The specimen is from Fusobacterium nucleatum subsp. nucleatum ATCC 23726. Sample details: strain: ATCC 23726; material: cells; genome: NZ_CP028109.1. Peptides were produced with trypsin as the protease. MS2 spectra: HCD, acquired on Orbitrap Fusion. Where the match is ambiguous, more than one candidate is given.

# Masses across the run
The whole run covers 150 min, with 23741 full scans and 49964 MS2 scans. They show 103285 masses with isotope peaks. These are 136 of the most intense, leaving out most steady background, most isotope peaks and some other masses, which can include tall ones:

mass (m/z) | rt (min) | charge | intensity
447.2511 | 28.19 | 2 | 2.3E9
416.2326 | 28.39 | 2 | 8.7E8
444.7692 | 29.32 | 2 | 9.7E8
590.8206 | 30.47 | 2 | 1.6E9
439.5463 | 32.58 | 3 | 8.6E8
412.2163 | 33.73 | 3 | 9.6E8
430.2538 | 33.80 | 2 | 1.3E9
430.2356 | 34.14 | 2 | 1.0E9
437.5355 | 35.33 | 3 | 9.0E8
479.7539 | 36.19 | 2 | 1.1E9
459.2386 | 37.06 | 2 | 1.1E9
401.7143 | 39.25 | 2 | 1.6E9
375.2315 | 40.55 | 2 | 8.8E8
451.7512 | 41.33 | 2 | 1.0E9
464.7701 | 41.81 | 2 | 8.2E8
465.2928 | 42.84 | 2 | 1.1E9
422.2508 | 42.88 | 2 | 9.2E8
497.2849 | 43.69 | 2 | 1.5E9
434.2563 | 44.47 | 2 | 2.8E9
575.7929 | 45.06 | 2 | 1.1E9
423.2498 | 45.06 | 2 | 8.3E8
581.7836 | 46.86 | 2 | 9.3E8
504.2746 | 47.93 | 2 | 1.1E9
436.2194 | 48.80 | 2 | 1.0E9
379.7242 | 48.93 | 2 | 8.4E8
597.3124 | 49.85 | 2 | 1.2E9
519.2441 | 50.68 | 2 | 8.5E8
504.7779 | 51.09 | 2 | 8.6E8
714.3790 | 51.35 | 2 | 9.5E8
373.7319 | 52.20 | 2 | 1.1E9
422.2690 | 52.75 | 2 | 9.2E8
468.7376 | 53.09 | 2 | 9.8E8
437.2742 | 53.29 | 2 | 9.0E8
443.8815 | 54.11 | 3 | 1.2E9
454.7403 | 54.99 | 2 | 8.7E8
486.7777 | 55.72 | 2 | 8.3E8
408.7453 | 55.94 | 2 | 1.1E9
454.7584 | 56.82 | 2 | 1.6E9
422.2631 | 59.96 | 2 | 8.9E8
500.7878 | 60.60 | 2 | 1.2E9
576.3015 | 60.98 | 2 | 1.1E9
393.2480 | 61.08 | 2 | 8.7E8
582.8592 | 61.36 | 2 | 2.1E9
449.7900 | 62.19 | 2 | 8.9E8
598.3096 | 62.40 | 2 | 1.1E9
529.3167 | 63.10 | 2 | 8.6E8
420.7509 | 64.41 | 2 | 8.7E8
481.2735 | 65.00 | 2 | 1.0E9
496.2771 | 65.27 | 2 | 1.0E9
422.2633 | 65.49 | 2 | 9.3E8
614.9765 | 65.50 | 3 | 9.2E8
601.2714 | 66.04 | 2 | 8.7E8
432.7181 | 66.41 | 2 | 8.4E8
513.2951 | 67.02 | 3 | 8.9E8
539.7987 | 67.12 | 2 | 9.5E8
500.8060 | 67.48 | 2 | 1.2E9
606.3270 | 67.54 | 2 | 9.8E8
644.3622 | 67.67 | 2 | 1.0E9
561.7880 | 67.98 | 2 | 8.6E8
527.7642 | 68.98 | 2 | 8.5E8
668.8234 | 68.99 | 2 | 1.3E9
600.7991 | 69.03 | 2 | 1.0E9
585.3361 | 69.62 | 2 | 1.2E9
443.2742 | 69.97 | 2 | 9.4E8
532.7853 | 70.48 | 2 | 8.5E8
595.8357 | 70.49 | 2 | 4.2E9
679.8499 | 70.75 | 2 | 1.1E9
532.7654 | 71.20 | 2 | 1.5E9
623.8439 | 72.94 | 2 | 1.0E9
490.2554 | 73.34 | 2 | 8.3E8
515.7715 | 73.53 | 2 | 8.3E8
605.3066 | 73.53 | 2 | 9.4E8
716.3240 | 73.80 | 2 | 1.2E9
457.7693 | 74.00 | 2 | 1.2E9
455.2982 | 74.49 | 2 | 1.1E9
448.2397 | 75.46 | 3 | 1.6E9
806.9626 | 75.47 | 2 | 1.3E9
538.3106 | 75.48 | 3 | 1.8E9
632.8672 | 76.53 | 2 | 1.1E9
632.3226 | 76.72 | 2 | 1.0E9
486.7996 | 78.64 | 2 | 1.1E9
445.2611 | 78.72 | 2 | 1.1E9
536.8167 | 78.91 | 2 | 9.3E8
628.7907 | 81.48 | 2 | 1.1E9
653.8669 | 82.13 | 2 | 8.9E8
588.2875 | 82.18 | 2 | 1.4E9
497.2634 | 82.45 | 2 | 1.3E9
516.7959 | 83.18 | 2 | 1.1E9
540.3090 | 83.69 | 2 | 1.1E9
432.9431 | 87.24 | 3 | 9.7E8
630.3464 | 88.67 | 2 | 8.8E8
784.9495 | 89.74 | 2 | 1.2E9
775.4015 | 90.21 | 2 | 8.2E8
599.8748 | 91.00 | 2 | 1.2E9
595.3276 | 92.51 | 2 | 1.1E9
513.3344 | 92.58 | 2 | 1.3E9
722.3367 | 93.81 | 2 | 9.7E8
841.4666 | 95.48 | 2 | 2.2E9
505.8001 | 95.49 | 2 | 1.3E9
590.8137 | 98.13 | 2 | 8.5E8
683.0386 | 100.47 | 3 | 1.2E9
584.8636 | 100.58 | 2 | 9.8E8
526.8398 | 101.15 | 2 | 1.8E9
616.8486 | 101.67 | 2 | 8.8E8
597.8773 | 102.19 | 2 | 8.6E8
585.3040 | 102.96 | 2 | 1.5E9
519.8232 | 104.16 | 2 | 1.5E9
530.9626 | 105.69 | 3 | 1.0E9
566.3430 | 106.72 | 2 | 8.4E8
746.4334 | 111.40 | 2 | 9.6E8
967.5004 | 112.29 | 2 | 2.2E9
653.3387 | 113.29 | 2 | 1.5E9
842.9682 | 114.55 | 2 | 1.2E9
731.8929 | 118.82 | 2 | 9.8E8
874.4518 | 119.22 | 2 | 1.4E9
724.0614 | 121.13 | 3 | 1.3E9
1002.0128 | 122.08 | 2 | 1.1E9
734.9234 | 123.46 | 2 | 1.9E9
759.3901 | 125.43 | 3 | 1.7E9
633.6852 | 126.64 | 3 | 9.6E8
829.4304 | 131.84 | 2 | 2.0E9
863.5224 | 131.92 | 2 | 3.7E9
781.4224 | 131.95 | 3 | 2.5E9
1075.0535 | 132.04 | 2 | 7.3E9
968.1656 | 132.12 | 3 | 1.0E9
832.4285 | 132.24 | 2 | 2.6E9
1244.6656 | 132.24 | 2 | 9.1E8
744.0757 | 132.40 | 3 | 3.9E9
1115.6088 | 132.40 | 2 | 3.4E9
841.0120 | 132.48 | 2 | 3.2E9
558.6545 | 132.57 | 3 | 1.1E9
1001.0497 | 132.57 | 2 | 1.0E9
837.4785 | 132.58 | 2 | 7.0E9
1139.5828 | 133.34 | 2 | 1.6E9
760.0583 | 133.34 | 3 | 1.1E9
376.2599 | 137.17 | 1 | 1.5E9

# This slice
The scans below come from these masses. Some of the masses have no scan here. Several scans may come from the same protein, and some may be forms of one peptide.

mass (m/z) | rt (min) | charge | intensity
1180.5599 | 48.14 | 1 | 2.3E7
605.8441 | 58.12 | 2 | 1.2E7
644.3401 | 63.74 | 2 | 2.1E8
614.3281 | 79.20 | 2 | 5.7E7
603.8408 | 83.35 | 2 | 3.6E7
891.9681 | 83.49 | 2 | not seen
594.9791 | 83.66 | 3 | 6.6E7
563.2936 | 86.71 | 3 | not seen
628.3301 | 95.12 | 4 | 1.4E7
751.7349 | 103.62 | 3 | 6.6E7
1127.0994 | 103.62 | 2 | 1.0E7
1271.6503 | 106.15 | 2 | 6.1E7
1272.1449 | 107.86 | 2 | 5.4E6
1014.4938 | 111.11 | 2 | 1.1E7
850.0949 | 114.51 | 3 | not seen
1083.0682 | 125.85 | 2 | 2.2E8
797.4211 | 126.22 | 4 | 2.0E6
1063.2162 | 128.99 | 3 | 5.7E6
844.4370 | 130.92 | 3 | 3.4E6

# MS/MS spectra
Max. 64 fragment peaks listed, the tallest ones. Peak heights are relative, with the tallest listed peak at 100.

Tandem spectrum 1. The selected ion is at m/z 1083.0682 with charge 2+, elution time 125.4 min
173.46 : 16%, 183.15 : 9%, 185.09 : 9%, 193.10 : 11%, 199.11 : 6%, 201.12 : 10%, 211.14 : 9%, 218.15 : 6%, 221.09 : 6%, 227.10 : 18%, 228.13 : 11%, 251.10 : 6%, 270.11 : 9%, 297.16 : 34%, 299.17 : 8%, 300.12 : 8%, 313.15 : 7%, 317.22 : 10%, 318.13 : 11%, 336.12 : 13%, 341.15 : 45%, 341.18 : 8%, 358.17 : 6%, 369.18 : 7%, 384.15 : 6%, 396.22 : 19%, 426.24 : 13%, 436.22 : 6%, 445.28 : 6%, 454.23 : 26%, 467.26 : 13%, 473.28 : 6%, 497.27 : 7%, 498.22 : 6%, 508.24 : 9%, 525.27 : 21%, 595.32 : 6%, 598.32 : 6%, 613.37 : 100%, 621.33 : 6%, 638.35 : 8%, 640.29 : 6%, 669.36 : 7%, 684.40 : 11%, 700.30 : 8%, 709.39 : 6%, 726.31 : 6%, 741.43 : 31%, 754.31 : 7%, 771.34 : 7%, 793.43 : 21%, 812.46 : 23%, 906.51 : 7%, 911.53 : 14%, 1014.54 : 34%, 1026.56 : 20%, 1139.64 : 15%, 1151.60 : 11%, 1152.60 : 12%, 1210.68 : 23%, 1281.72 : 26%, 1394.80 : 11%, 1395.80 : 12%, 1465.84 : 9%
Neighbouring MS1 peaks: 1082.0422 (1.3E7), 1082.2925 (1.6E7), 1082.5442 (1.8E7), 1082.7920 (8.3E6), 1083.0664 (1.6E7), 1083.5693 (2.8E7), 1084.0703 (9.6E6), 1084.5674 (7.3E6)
Rank 1: DMPENLALAALDVAGAPAQVAK - 99%
Explained peaks: y2-NH3 201.12, y2 218.15, internal-VAG 228.13, internal-PAQ 297.16, internal-NLA 299.17, y3 317.22, internal-PEN 341.15, internal-PAQV 396.22, y4 445.28, internal-PENL 454.23, internal-PAQVA 467.26, internal-PENLA 525.27, y6 613.37, internal-PENLAL 638.35, y7 684.40, b6 700.30, y8 741.43, b7-NH3 754.31, b7 771.34, y9 812.46, y10 911.53, y11 1026.56, y12 1139.64, y13 1210.68, y14 1281.72, y15 1394.80, y15 isotope 1395.80, y16 1465.84

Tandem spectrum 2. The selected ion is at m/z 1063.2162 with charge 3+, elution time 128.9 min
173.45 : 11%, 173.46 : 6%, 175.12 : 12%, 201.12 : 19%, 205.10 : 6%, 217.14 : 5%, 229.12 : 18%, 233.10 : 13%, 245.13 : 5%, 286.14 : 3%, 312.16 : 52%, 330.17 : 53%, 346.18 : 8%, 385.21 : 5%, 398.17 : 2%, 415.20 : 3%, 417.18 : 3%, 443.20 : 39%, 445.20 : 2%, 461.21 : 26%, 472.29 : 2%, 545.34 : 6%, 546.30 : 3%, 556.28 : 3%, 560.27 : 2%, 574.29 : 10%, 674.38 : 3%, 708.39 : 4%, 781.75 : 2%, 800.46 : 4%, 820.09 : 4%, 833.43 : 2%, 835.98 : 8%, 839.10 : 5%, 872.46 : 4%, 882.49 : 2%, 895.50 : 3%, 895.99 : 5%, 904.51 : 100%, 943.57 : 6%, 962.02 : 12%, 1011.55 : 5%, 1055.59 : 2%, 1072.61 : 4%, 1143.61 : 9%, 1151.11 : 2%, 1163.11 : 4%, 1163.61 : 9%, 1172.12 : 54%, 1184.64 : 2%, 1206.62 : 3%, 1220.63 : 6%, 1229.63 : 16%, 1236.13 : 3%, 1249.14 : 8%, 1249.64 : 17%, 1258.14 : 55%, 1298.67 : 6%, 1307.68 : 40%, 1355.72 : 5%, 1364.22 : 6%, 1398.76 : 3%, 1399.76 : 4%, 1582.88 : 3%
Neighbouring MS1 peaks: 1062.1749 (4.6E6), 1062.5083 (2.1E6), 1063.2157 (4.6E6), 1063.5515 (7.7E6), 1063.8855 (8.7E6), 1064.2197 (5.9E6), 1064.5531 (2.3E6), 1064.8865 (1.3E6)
Rank 1: DITMIVGN(deam)GYTVDHAAITLEELRESAVLR - 99%
Explained peaks: y1 175.12, a2 201.12, internal-TM-CO 205.10, internal-MI-CO 217.14, b2 229.12, internal-TM 233.10, internal-MI 245.13, b3-H2O 312.16, b3 330.17, internal-ITM 346.18, internal-IVGN(deam) 385.21, b4-H2O 443.20, b4 461.21, y8(2+) 472.29, y5 545.34, a5 546.30, b5-H2O 556.28, b5 574.29, y6 674.38, y12(2+) 708.39, y14(2+) 800.46, y15(2+) 835.98, y16-H2O(2+) 895.50, y16-NH3(2+) 895.99, y16(2+) 904.51, y8 943.57, y17(2+) 962.02, y18(2+) 1011.55, y9-NH3 1055.59, y9 1072.61, y20(2+) 1143.61, y21-H2O(2+) 1163.11, y21-NH3(2+) 1163.61, y21(2+) 1172.12, y22-H2O(2+) 1220.63, y22(2+) 1229.63, y23-NH3(2+) 1249.64, y23(2+) 1258.14, y24-H2O(2+) 1298.67, y24(2+) 1307.68, y25(2+) 1364.22, y12-NH3 1398.76, y12-NH3 isotope 1399.76, y14-NH3 1582.88

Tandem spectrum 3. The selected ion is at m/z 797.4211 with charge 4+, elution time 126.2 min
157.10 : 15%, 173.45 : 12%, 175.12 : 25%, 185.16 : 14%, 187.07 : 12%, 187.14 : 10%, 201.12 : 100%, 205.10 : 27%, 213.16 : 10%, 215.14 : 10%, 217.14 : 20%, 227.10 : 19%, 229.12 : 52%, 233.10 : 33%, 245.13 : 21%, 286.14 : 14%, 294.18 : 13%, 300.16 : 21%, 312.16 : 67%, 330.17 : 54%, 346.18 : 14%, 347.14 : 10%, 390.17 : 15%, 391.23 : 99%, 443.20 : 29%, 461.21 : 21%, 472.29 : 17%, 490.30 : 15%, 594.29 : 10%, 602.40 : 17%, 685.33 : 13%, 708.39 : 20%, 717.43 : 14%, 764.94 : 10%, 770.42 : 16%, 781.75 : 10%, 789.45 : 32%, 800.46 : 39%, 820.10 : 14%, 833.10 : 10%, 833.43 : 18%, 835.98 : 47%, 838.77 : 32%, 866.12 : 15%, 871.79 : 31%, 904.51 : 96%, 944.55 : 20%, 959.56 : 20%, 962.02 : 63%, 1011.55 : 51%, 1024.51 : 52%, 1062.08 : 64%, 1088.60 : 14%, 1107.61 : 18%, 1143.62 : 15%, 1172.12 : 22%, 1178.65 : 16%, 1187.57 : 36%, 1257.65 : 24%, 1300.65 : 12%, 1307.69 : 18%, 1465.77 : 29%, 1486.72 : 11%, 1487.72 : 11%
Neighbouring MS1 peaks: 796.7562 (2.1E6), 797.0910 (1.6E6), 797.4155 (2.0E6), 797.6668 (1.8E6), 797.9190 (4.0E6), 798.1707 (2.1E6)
Compared with scan 2, the neutral mass is about 0.97 Da lighter. Recurring here: that scan's y12(2+), y14(2+), y15(2+), y16(2+), y17(2+), y18(2+), y20(2+) and y21(2+). Shifted by that mass, divided by the ion's charge: that scan's y23(2+) to 1257.65.
Rank 1: DITMIVGNGYTVDHAAITLEELRESAVLR - 99%
Explained peaks: internal-VG 157.10, y1 175.12, internal-IV-CO 185.16, internal-IT-CO 187.14, a2 201.12, internal-TM-CO 205.10, internal-IV 213.16, internal-IT 215.14, internal-MI-CO 217.14, b2 229.12, internal-TM 233.10, internal-MI 245.13, b3-H2O 312.16, b3 330.17, internal-ITM 346.18, b4-H2O 443.20, b4 461.21, y8(2+) 472.29, y12(2+) 708.39, y13(2+) 764.94, y21(3+) 781.75, y14(2+) 800.46, y15(2+) 835.98, y23(3+) 838.77, y24(3+) 871.79, y16(2+) 904.51, y17(2+) 962.02, y18(2+) 1011.55, y19(2+) 1062.08, y20(2+) 1143.62, y21(2+) 1172.12, y23(2+) 1257.65

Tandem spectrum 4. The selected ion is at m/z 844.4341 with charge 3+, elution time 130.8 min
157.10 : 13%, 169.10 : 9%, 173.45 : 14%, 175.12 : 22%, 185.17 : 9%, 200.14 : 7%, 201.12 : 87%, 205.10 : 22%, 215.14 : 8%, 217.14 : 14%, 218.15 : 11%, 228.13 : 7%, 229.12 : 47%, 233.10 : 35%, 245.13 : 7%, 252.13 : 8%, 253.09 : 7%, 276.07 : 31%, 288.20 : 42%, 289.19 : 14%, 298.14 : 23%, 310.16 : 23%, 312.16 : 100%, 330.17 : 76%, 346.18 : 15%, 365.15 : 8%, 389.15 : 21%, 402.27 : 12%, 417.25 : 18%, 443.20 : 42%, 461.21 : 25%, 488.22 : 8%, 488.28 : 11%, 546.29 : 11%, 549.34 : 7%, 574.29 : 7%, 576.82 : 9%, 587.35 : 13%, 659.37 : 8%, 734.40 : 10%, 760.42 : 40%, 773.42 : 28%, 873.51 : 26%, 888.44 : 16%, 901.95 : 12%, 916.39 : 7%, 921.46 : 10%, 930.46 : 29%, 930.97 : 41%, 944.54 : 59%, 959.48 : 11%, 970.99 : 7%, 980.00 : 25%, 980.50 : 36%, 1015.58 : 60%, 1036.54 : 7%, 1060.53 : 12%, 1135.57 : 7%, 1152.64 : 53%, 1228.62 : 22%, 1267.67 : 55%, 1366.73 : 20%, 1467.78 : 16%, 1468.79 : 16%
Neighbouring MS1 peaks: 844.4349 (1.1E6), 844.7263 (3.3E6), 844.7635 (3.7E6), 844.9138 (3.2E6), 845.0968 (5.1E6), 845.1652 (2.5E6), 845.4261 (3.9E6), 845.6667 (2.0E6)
Relative to scan 3, this peptide measures about 655.37 Da lighter. Recurring here: scan 3's b2, b3, b4 and y1. Shifted by that mass, divided by the ion's charge: scan 3's y16(2+) to 576.82 (y10(2+) here), y19(2+) to 734.40 (y13(2+) here).
Rank 1: DITMIVGNGYTVDHAAITLEELR - 99%
Explained peaks: internal-VG 157.10, y1 175.12, a2 201.12, internal-TM-CO 205.10, internal-IT 215.14, internal-MI-CO 217.14, b2 229.12, internal-TM 233.10, internal-MI 245.13, internal-DH 253.09, y2 288.20, b3-H2O 312.16, b3 330.17, internal-ITM 346.18, y3 417.25, b4-H2O 443.20, b4 461.21, y4 546.29, b5 574.29, y10(2+) 576.82, y5 659.37, y13(2+) 734.40, y6 760.42, y7 873.51, y17-NH3(2+) 921.46, y8 944.54, y18-NH3(2+) 970.99, y9 1015.58, y10 1152.64, y11 1267.67, y12 1366.73, y13 1467.78, y13 isotope 1468.79
Likely also present: DC(cam)LVNIGGFLC(cam)M(ox)NDEDLFLAAK/3 at m/z 844.39, with y2 218.15, b2 276.07, y3 289.19, b3 389.15, y4 402.27, b4 488.22, y5 549.34, y10 1135.57

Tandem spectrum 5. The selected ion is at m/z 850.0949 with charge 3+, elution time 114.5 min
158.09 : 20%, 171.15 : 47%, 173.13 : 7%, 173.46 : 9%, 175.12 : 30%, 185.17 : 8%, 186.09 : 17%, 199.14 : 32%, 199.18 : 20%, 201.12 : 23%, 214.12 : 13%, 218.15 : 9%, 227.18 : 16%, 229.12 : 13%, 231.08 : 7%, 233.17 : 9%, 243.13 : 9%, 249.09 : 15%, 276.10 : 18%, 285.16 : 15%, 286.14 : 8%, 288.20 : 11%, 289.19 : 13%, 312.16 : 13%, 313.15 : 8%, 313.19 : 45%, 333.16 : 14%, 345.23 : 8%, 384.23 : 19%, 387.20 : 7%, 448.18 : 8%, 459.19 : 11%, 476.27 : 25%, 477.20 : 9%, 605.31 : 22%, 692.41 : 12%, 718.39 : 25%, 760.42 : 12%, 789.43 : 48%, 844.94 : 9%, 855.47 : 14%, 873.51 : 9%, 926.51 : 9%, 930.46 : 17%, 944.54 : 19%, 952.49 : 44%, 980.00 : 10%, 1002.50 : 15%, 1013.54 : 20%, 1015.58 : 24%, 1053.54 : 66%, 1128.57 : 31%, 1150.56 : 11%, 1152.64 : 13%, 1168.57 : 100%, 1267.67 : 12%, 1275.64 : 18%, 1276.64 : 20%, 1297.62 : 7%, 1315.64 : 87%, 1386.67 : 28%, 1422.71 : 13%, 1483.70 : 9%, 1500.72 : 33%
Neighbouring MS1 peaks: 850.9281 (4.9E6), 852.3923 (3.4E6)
Compared with scan 4, this peptide measures about 16.98 Da heavier. Recurring here: that scan's y1, y2, y6, y7, y8, y9, y10 and y11.
Rank 1: DITM(ox)IVGN(deam)GYTVDHAAITLEELR - 70%
Explained peaks: y1-NH3 158.09, y1 175.12, a2 201.12, b2 229.12, y2 288.20, b3-H2O 312.16, b4-H2O 459.19, b4 477.20, y6 760.42, y7 873.51, y17(2+) 930.46, y8 944.54, y18(2+) 980.00, y9 1015.58, y10 1152.64, y11 1267.67

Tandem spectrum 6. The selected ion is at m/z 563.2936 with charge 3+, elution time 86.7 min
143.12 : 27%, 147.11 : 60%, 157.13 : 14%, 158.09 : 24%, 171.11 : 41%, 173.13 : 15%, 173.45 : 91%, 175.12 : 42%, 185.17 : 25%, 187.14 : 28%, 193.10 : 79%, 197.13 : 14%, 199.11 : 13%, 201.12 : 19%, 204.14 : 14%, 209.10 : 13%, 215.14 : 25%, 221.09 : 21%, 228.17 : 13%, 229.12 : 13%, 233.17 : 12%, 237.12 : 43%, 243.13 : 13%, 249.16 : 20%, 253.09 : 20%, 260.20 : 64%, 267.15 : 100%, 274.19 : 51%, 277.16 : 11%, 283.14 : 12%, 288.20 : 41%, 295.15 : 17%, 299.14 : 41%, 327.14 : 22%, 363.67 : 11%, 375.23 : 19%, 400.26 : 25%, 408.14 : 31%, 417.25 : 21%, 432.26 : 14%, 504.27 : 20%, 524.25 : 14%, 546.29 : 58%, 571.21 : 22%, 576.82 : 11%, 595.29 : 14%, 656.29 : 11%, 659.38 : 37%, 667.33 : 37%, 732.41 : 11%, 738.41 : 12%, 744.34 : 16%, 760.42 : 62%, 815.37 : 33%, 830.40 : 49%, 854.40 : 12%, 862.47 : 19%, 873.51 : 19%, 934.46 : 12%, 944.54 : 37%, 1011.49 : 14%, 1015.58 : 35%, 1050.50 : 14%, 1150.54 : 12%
Compared with scan 4, the neutral mass is about 843.42 Da lighter. The peaks in common include scan 4's y3, y4, y5, y6, y7, y8, y9 and y10(2+).
Rank 1: GYTVDHAAITLEELR - 99%
Explained peaks: y1-NH3 158.09, y1 175.12, a2 193.10, b2 221.09, y2 288.20, b7-H2O(2+) 363.67, y3 417.25, y4 546.29, y10(2+) 576.82, y5 659.38, b7 744.34, y6 760.42, b8 815.37, y7 873.51, y8 944.54, b10-H2O 1011.49, y9 1015.58

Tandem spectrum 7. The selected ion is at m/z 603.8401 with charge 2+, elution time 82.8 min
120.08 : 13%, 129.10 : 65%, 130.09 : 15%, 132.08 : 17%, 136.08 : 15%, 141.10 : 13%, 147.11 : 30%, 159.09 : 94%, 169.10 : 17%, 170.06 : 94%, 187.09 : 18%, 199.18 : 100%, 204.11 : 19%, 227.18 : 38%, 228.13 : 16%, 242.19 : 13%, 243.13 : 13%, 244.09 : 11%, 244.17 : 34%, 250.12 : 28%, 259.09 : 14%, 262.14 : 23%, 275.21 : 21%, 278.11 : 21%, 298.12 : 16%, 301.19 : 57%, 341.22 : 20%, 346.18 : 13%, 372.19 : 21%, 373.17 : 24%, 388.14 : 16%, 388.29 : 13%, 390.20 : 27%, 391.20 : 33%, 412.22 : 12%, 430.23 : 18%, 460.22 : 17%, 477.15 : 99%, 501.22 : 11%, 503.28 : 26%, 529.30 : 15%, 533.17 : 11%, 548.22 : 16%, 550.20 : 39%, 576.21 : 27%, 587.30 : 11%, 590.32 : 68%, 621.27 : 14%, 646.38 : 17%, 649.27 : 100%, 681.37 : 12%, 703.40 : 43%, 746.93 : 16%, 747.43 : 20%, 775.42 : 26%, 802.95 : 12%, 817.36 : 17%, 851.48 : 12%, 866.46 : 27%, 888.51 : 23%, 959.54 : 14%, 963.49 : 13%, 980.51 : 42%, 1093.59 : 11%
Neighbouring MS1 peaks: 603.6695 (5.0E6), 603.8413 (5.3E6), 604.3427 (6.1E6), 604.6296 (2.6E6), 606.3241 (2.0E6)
Rank 1: ILNYLSLQDK - 99%
Explained peaks: y1-H2O 129.10, y1-NH3 130.09, imm(Y) 136.08, y1 147.11, a2 199.18, b2 227.18, y2 262.14, b3 341.22, y3-H2O 372.19, y3-NH3 373.17, y3 390.20, internal-LNY 391.20, y4 503.28, y5 590.32, y6 703.40, y7 866.46, y8-NH3 963.49, y8 980.51, y9 1093.59

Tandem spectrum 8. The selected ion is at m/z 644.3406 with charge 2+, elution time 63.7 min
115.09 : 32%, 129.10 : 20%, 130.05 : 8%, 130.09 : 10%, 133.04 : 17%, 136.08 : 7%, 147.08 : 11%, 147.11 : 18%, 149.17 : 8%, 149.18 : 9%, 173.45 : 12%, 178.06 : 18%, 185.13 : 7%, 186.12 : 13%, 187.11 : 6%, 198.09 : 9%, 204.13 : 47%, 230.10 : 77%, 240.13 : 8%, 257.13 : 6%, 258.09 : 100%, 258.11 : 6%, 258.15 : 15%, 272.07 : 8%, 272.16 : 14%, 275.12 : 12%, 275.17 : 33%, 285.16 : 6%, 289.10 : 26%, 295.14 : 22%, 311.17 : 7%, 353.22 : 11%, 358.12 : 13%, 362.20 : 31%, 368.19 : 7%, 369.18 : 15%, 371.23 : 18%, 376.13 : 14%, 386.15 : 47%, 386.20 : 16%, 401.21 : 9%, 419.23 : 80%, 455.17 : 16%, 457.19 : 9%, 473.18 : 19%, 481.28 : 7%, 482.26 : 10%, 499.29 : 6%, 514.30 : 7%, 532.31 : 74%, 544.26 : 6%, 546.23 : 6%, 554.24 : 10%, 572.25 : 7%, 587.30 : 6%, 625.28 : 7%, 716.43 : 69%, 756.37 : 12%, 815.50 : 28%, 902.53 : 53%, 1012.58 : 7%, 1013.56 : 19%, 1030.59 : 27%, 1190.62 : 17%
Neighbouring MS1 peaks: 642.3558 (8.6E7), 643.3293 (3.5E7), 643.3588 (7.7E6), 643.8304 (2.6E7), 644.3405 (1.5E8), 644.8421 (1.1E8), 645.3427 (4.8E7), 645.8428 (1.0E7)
Rank 1: PC(cam)QSVAILGSAGK - 99%
Explained peaks: y1-H2O 129.10, y1-NH3 130.09, imm(C(cam)) 133.04, y1 147.11, internal-AI 185.13, y2-H2O 186.12, y2-NH3 187.11, y2 204.13, a2 230.10, b2 258.09, y3-NH3 258.15, y3 275.17, internal-C(cam)Q 289.10, internal-C(cam)QS-H2O 358.12, y4 362.20, internal-SVAI 371.23, internal-C(cam)QS 376.13, b3 386.15, internal-QSVA 386.20, y5-H2O 401.21, y5 419.23, b4-H2O 455.17, b4 473.18, y6-H2O 514.30, y6 532.31, a5 544.26, b5-H2O 554.24, b5 572.25, y12-NH3(2+) 587.30, b6-H2O 625.28, y8 716.43, b7 756.37, y9 815.50, y10 902.53, y11-H2O 1012.58, y11-NH3 1013.56, y11 1030.59, y12 1190.62

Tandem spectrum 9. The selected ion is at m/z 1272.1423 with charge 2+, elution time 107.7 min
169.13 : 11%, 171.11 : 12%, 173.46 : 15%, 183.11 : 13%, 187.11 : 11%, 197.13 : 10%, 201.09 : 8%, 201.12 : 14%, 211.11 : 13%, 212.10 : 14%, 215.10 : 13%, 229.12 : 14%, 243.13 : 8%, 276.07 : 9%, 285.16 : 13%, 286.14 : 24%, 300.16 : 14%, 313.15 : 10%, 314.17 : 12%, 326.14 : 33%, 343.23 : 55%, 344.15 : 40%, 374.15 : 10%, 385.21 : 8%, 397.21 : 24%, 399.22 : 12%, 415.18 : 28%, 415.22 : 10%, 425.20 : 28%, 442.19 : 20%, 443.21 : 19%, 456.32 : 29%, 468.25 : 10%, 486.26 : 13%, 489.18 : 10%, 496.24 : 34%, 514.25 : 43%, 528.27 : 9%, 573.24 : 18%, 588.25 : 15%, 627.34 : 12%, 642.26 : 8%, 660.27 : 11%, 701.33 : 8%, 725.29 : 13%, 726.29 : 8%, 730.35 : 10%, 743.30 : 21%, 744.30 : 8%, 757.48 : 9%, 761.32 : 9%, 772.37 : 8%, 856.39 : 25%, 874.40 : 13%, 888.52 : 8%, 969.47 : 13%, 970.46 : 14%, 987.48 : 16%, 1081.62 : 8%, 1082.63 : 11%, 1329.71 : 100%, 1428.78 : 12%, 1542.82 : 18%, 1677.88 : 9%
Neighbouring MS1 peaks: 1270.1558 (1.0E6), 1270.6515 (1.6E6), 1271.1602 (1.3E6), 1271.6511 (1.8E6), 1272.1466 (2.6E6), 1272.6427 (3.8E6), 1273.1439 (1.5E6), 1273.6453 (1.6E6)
Rank 1: EVDVAIN(deam)C(cam)VNVPNTEMSTILPVK - 85%; else EVDVAINC(cam)VNVPNTEMSTILPVK isolated at M+1 - 10%
Explained peaks for the first candidate: internal-VP-CO 169.13, internal-VA 171.11, internal-VD-CO 187.11, internal-VP 197.13, a2 201.12, b2-H2O 211.11, internal-PN 212.10, internal-VD 215.10, b2 229.12, internal-N(deam)C(cam) 276.07, internal-DVA 286.14, internal-AIN(deam) 300.16, internal-PNT 313.15, internal-VDV 314.17, b3-H2O 326.14, y3 343.23, b3 344.15, internal-C(cam)VN 374.15, internal-VDVA 385.21, internal-DVAI 399.22, a4 415.22, b4-H2O 425.20, internal-PNTE 442.19, b4 443.21, y4 456.32, a5 486.26, internal-N(deam)C(cam)VN 489.18, b5-H2O 496.24, b5 514.25, internal-PNTEM 573.24, b6 627.34, internal-PNTEMS 660.27, y7 757.48, y8 888.52, y12 1329.71, y13 1428.78, y14 1542.82

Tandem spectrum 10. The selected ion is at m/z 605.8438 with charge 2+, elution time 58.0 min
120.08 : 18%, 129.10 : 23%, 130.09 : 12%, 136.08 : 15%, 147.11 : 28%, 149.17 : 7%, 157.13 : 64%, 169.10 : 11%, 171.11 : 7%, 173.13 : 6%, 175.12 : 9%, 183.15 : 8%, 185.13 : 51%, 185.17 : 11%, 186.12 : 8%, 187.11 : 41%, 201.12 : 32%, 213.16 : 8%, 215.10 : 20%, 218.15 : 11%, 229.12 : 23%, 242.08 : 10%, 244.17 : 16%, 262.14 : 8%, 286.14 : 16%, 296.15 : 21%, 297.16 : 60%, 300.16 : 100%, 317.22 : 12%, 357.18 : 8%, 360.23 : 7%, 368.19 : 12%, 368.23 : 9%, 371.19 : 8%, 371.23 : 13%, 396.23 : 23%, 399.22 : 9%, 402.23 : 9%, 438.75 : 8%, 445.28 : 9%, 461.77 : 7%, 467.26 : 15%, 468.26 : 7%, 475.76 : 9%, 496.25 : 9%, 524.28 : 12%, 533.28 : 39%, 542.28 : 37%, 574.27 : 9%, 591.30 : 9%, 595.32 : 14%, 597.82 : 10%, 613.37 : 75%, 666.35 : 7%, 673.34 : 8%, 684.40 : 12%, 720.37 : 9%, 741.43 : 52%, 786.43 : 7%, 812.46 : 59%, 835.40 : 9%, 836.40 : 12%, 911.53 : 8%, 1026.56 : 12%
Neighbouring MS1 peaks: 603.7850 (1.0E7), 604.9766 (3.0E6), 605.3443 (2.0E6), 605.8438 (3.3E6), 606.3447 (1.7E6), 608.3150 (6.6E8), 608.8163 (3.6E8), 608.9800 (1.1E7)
Compared with scan 1, the neutral mass is about 954.45 Da lighter. The peaks in common include that scan's y3, y4, y6, y7, y8, y9, y10 and y11.
Rank 1: ALDVAGAPAQVAK - 99%
Explained peaks: y1-H2O 129.10, y1-NH3 130.09, y1 147.11, a2 157.13, internal-AP 169.10, internal-VA 171.11, b2 185.13, internal-DV-CO 187.11, y2-NH3 201.12, internal-DV 215.10, y2 218.15, internal-LD 229.12, internal-DVA 286.14, internal-PAQ 297.16, b3 300.16, y3 317.22, internal-APAQ 368.19, a4 371.23, internal-PAQV 396.23, b4 399.22, y4 445.28, internal-PAQVA 467.26, y6 613.37, y7 684.40, y8 741.43, y9 812.46, y10 911.53, y11 1026.56

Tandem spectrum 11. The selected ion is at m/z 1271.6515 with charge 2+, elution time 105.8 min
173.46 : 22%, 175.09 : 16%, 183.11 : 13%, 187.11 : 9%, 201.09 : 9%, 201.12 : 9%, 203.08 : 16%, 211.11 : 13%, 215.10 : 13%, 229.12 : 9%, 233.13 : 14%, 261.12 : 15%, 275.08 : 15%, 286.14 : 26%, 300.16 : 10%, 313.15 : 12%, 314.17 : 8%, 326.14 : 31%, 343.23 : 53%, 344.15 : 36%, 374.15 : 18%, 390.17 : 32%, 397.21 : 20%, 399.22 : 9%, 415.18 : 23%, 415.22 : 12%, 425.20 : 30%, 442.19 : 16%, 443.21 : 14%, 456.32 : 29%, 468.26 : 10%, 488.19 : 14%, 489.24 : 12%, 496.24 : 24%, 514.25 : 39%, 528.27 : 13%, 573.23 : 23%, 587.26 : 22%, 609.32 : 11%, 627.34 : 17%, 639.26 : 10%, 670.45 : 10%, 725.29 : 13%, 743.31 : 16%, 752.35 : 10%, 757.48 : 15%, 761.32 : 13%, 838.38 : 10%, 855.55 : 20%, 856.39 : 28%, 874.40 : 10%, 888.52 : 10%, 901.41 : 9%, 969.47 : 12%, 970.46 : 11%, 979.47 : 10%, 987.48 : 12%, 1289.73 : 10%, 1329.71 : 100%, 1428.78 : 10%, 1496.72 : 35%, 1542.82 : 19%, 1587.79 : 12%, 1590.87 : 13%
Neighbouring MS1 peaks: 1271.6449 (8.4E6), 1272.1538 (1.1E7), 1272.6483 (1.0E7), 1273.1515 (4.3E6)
Against scan 9, this peptide measures about 0.98 Da lighter. Shared peaks include scan 9's b6, y3, y4, y7, y8, y12, y13 and y14.
Rank 1: EVDVAINC(cam)VNVPNTEMSTILPVK - 99%
Explained peaks: internal-VD-CO 187.11, a2 201.12, b2-H2O 211.11, internal-VD 215.10, b2 229.12, internal-NC(cam) 275.08, internal-DVA 286.14, internal-PNT 313.15, internal-VDV 314.17, b3-H2O 326.14, y3 343.23, b3 344.15, internal-NC(cam)V 374.15, internal-DVAI 399.22, a4 415.22, b4-H2O 425.20, internal-PNTE 442.19, b4 443.21, y4 456.32, internal-NC(cam)VN 488.19, b5-H2O 496.24, b5 514.25, internal-PNTEM 573.23, b6-H2O 609.32, b6 627.34, y6 670.45, y7 757.48, y8 888.52, b8 901.41, y12 1329.71, y13 1428.78, y14 1542.82

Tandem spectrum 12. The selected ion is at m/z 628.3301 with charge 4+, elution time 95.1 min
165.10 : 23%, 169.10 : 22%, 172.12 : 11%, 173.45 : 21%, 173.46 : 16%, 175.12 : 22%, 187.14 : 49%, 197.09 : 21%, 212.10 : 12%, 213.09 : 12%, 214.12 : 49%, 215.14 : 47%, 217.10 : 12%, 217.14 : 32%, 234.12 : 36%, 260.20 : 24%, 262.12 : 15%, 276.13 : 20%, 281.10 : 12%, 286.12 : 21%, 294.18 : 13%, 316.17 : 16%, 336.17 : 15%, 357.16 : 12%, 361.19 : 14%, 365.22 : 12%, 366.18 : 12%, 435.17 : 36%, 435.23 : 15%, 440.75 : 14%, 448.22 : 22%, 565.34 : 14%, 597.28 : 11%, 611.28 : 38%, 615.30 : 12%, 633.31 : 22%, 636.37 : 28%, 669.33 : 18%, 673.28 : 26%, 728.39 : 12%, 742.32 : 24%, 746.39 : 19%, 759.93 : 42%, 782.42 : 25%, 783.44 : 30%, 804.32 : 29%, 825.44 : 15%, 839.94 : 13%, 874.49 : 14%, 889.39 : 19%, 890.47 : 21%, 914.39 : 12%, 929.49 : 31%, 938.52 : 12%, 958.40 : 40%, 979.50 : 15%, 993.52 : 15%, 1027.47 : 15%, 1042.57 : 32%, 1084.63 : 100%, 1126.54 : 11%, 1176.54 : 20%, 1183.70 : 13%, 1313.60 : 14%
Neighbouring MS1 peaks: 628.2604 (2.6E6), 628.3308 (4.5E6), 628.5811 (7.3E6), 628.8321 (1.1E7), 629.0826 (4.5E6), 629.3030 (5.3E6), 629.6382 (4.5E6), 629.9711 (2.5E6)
Rank 1: VNFQELTC(cam)PTHVPLKIEDEIK - 50%; else VNFQELTC(cam)PTHVPIKIEDEIK - 50%
Explained peaks for the first candidate: b2-NH3 197.09, b2 214.12, y2 260.20, internal-PTH 336.17, b3 361.19, internal-PTHV 435.23, y5-H2O 615.30, y5 633.31, y6-H2O 728.39, y6 746.39, y13(2+) 759.93, y14(2+) 839.94, y7 874.49, y15(2+) 890.47, y9 1084.63, y10 1183.70

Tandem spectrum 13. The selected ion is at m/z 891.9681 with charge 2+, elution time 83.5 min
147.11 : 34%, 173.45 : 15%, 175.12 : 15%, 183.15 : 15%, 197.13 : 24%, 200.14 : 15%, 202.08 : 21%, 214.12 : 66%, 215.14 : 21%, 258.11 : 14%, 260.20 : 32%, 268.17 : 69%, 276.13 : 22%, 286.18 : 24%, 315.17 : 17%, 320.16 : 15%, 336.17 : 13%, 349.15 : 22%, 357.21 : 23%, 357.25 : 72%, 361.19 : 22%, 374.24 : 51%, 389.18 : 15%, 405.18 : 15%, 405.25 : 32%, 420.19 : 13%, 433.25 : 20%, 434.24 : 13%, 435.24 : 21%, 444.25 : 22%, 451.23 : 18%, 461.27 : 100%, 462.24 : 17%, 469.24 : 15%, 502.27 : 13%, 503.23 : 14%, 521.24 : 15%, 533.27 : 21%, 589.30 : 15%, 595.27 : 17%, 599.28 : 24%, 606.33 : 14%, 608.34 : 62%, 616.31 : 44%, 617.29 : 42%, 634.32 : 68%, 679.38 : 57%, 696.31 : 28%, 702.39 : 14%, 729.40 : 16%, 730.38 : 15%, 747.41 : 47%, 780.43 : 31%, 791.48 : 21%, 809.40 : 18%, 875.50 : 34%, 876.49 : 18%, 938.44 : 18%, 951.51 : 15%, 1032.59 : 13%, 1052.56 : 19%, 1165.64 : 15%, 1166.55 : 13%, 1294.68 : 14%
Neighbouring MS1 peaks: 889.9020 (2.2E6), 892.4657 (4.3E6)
Rank 1: VNFQELTC(cam)PTHVPLK - 50%; else VNFQELTC(cam)PTHVPIK - 50%
Explained peaks for the first candidate: y1 147.11, b2 214.12, y2 260.20, y3 357.25, b3 361.19, y7 791.48, y8 951.51, y9 1052.56, y10 1165.64, y11 1294.68

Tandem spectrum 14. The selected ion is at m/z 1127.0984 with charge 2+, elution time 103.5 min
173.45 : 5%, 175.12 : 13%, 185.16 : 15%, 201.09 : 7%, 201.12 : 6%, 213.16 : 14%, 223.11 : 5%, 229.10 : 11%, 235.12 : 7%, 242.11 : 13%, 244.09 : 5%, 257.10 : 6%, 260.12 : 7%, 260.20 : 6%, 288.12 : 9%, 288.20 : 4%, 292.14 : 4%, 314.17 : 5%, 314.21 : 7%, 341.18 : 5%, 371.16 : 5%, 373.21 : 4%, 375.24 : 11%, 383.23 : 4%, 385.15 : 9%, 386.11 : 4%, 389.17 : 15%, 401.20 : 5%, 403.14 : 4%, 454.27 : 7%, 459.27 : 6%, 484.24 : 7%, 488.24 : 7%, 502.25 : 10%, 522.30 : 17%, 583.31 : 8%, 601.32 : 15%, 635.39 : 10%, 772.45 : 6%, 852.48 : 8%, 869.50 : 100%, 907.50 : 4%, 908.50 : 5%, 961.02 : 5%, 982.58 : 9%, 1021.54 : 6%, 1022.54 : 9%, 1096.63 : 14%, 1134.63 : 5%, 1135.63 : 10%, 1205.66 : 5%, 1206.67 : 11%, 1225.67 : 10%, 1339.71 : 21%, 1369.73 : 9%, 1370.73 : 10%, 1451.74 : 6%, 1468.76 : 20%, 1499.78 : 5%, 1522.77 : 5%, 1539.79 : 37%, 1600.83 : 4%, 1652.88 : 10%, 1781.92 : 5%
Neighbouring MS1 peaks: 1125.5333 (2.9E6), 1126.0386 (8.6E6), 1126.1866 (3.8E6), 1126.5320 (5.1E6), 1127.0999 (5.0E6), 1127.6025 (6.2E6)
Rank 1: IVTSAEIAENENIPHLFSIR - 99%
Explained peaks: y1 175.12, a2 185.16, internal-AE 201.09, internal-VT 201.12, b2 213.16, internal-PH 235.12, internal-EN 244.09, internal-SAE 288.12, y2 288.20, internal-AEI 314.17, b3 314.21, y3 375.24, b4-H2O 383.23, internal-TSAE 389.17, internal-SAEI 401.20, b5-H2O 454.27, y4 522.30, b6-H2O 583.31, b6 601.32, y5 635.39, y6 772.45, y7-NH3 852.48, y7 869.50, y8 982.58, y9 1096.63, y10 1225.67, y11 1339.71, y12-NH3 1451.74, y12 1468.76, y13-NH3 1522.77, y13 1539.79, y14 1652.88, y15 1781.92
Likely also present: TASYNDTEYALNSFTLGGGIR/2 at m/z 1125.54, with b3 260.12, y5 459.27, y9 907.50, y10 1021.54, y11 1134.63, y12 1205.66

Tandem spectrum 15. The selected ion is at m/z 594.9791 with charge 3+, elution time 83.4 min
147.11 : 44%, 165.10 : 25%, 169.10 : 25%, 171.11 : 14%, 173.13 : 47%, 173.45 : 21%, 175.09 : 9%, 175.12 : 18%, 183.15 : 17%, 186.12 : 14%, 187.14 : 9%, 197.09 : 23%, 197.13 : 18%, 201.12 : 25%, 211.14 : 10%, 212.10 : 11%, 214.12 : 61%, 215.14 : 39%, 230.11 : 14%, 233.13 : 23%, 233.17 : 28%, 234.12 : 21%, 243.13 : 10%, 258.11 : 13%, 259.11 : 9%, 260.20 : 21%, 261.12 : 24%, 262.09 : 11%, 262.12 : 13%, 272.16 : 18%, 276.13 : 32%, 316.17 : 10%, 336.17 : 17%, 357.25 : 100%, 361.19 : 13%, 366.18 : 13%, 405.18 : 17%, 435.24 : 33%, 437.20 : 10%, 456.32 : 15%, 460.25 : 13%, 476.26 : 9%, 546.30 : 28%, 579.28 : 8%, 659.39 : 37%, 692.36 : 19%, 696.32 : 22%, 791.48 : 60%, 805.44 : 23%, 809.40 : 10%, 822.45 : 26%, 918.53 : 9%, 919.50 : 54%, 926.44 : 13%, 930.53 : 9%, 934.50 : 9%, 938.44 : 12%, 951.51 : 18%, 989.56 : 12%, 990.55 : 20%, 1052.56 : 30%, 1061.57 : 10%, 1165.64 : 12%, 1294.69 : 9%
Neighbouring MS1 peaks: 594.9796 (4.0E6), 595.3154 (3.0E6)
Rank 1: VNFQELTC(cam)PTHVPLK - 50%; else VNFQELTC(cam)PTHVPIK - 50%
Explained peaks for the first candidate: y1 147.11, a2 186.12, b2-NH3 197.09, b2 214.12, y2 260.20, internal-PTH 336.17, y3 357.25, b3 361.19, internal-FQE 405.18, internal-PTHV 435.24, y4 456.32, y8(2+) 476.26, y7 791.48, y8 951.51, y9 1052.56, y10 1165.64, y11 1294.69

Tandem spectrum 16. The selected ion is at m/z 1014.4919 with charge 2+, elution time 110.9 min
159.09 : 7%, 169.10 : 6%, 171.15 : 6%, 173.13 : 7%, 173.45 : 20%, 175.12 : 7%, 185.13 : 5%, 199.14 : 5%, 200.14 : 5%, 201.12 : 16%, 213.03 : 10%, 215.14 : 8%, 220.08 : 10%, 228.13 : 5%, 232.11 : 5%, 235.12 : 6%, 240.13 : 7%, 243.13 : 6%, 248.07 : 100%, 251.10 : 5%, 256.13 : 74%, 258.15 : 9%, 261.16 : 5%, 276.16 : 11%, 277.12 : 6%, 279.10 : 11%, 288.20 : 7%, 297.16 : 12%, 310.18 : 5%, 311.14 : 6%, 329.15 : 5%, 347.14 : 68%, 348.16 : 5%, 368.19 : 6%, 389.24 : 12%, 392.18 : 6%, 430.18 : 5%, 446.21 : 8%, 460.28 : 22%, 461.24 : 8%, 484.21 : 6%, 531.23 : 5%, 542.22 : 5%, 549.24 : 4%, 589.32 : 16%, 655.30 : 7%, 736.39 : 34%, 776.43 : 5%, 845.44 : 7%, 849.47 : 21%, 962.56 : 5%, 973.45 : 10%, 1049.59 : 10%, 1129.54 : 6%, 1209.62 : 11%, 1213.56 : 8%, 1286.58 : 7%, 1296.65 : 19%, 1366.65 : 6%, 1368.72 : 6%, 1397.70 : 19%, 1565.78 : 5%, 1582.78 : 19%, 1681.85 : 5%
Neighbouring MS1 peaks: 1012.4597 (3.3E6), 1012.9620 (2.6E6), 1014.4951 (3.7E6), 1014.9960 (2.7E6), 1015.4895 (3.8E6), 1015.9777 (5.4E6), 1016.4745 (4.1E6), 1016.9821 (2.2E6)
Rank 1: SC(cam)VVGQTSC(cam)SIIFEALEK - 99%
Explained peaks: internal-VV-CO 171.15, internal-SI-CO 173.13, internal-AL 185.13, internal-VV 199.14, internal-SI 201.12, internal-LE-CO 215.14, a2 220.08, internal-LE 243.13, b2 248.07, y2-H2O 258.15, internal-IF 261.16, y2 276.16, internal-FE 277.12, b3 347.14, internal-FEA 348.16, y3 389.24, b4 446.21, y4 460.28, internal-IFEA 461.24, y5 589.32, y6 736.39, y7 849.47, y8 962.56, y9 1049.59, y10 1209.62, y11 1296.65, y12 1397.70, y14 1582.78, y15 1681.85

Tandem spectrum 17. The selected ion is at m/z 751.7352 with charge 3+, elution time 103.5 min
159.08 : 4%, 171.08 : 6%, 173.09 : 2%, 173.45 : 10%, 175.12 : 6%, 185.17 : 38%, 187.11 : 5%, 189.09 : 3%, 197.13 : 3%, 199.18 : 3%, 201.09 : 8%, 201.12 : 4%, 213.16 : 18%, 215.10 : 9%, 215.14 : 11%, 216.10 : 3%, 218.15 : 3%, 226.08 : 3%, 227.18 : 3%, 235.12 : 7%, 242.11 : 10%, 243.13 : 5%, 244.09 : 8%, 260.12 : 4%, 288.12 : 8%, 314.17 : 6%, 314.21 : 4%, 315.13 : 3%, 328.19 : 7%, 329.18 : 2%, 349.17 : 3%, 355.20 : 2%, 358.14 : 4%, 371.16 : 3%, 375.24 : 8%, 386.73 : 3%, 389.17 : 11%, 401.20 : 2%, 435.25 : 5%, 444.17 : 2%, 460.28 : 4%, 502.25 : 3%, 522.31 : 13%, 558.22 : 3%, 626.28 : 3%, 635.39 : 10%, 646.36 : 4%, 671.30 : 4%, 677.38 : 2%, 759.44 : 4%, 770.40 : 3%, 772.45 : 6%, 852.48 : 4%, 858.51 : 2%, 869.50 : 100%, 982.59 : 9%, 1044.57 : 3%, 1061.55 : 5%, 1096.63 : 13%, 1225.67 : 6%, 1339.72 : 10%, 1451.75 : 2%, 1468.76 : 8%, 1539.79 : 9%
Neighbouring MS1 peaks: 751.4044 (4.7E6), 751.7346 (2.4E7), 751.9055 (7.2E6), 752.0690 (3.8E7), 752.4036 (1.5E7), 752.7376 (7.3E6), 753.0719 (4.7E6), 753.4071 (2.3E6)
Same neutral mass as scan 14, at another charge and at about the same time. The peaks in common include that scan's y6, y7, y8, y9, y10, y11, y12 and y13.
Rank 1: IVTSAEIAENENIPHLFSIR - 99%
Explained peaks: internal-SA 159.08, internal-TS-H2O 171.08, internal-AE-CO 173.09, y1 175.12, a2 185.17, internal-TS 189.09, internal-AE 201.09, internal-VT 201.12, b2 213.16, internal-EI-CO 215.14, internal-EN-CO 216.10, internal-EN-H2O 226.08, internal-PH 235.12, internal-TSA-H2O 242.11, internal-EI 243.13, internal-EN 244.09, internal-TSA 260.12, internal-SAE 288.12, internal-AEI 314.17, b3 314.21, internal-AEN 315.13, internal-NEN 358.14, y3 375.24, y6(2+) 386.73, internal-TSAE 389.17, internal-SAEI 401.20, y7(2+) 435.25, internal-AENE 444.17, y4 522.31, y5 635.39, y13(2+) 770.40, y6 772.45, y7-NH3 852.48, y7 869.50, y8 982.59, y19-H2O(2+) 1061.55, y9 1096.63, y10 1225.67, y11 1339.72, y12 1468.76, y13 1539.79

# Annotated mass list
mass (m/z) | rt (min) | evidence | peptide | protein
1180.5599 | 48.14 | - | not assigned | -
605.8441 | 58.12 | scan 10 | ALDVAGAPAQVAK | kdd
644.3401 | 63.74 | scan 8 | PC(cam)QSVAILGSAGK | kdd
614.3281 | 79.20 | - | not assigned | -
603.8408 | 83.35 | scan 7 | ILNYLSLQDK | Transcriptional regulator, Rrf2 family (D5RCK7)
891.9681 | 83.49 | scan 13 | VNFQELTC(cam)PTHVPLK (I or L uncertain) | Transcriptional regulator, Rrf2 family (D5RCK7)
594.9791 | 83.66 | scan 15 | VNFQELTC(cam)PTHVPLK (I or L uncertain) | Transcriptional regulator, Rrf2 family (D5RCK7)
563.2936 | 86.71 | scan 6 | GYTVDHAAITLEELR | kdd
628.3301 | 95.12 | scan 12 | VNFQELTC(cam)PTHVPLKIEDEIK (I or L uncertain) | Transcriptional regulator, Rrf2 family (D5RCK7)
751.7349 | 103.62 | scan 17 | IVTSAEIAENENIPHLFSIR | Transcriptional regulator, Rrf2 family (D5RCK7)
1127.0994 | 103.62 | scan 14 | IVTSAEIAENENIPHLFSIR | Transcriptional regulator, Rrf2 family (D5RCK7)
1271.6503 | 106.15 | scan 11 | EVDVAINC(cam)VNVPNTEMSTILPVK | kdd
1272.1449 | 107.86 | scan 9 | EVDVAIN(deam)C(cam)VNVPNTEMSTILPVK | kdd
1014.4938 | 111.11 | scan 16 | SC(cam)VVGQTSC(cam)SIIFEALEK | Transcriptional regulator, Rrf2 family (D5RCK7)
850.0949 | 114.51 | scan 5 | DITM(ox)IVGN(deam)GYTVDHAAITLEELR (uncertain) | kdd, if the peptide is right
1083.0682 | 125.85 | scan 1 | DMPENLALAALDVAGAPAQVAK | kdd
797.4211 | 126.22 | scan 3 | DITMIVGNGYTVDHAAITLEELRESAVLR | kdd
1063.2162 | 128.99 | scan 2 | DITMIVGN(deam)GYTVDHAAITLEELRESAVLR | kdd
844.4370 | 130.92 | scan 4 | DITMIVGNGYTVDHAAITLEELR | kdd

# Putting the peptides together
- Scans 1, 2, 3, 4, 6, 8, 9, 10 and 11: 7 peptides of L-erythro-3,5-diaminohexanoate dehydrogenase (kdd, Q8RHX3). These scans cover residues 159-180, 184-196, 260-282 and 309-337 of its 345 residues. Scan 5 may belong here too.
- Scans 7, 12, 13, 14, 15, 16 and 17: 5 peptides of Transcriptional regulator, Rrf2 family (HMPREF0397_0942, D5RCK7). These scans cover residues 13-22, 25-44, 93-110 and 122-142 of its 142 residues.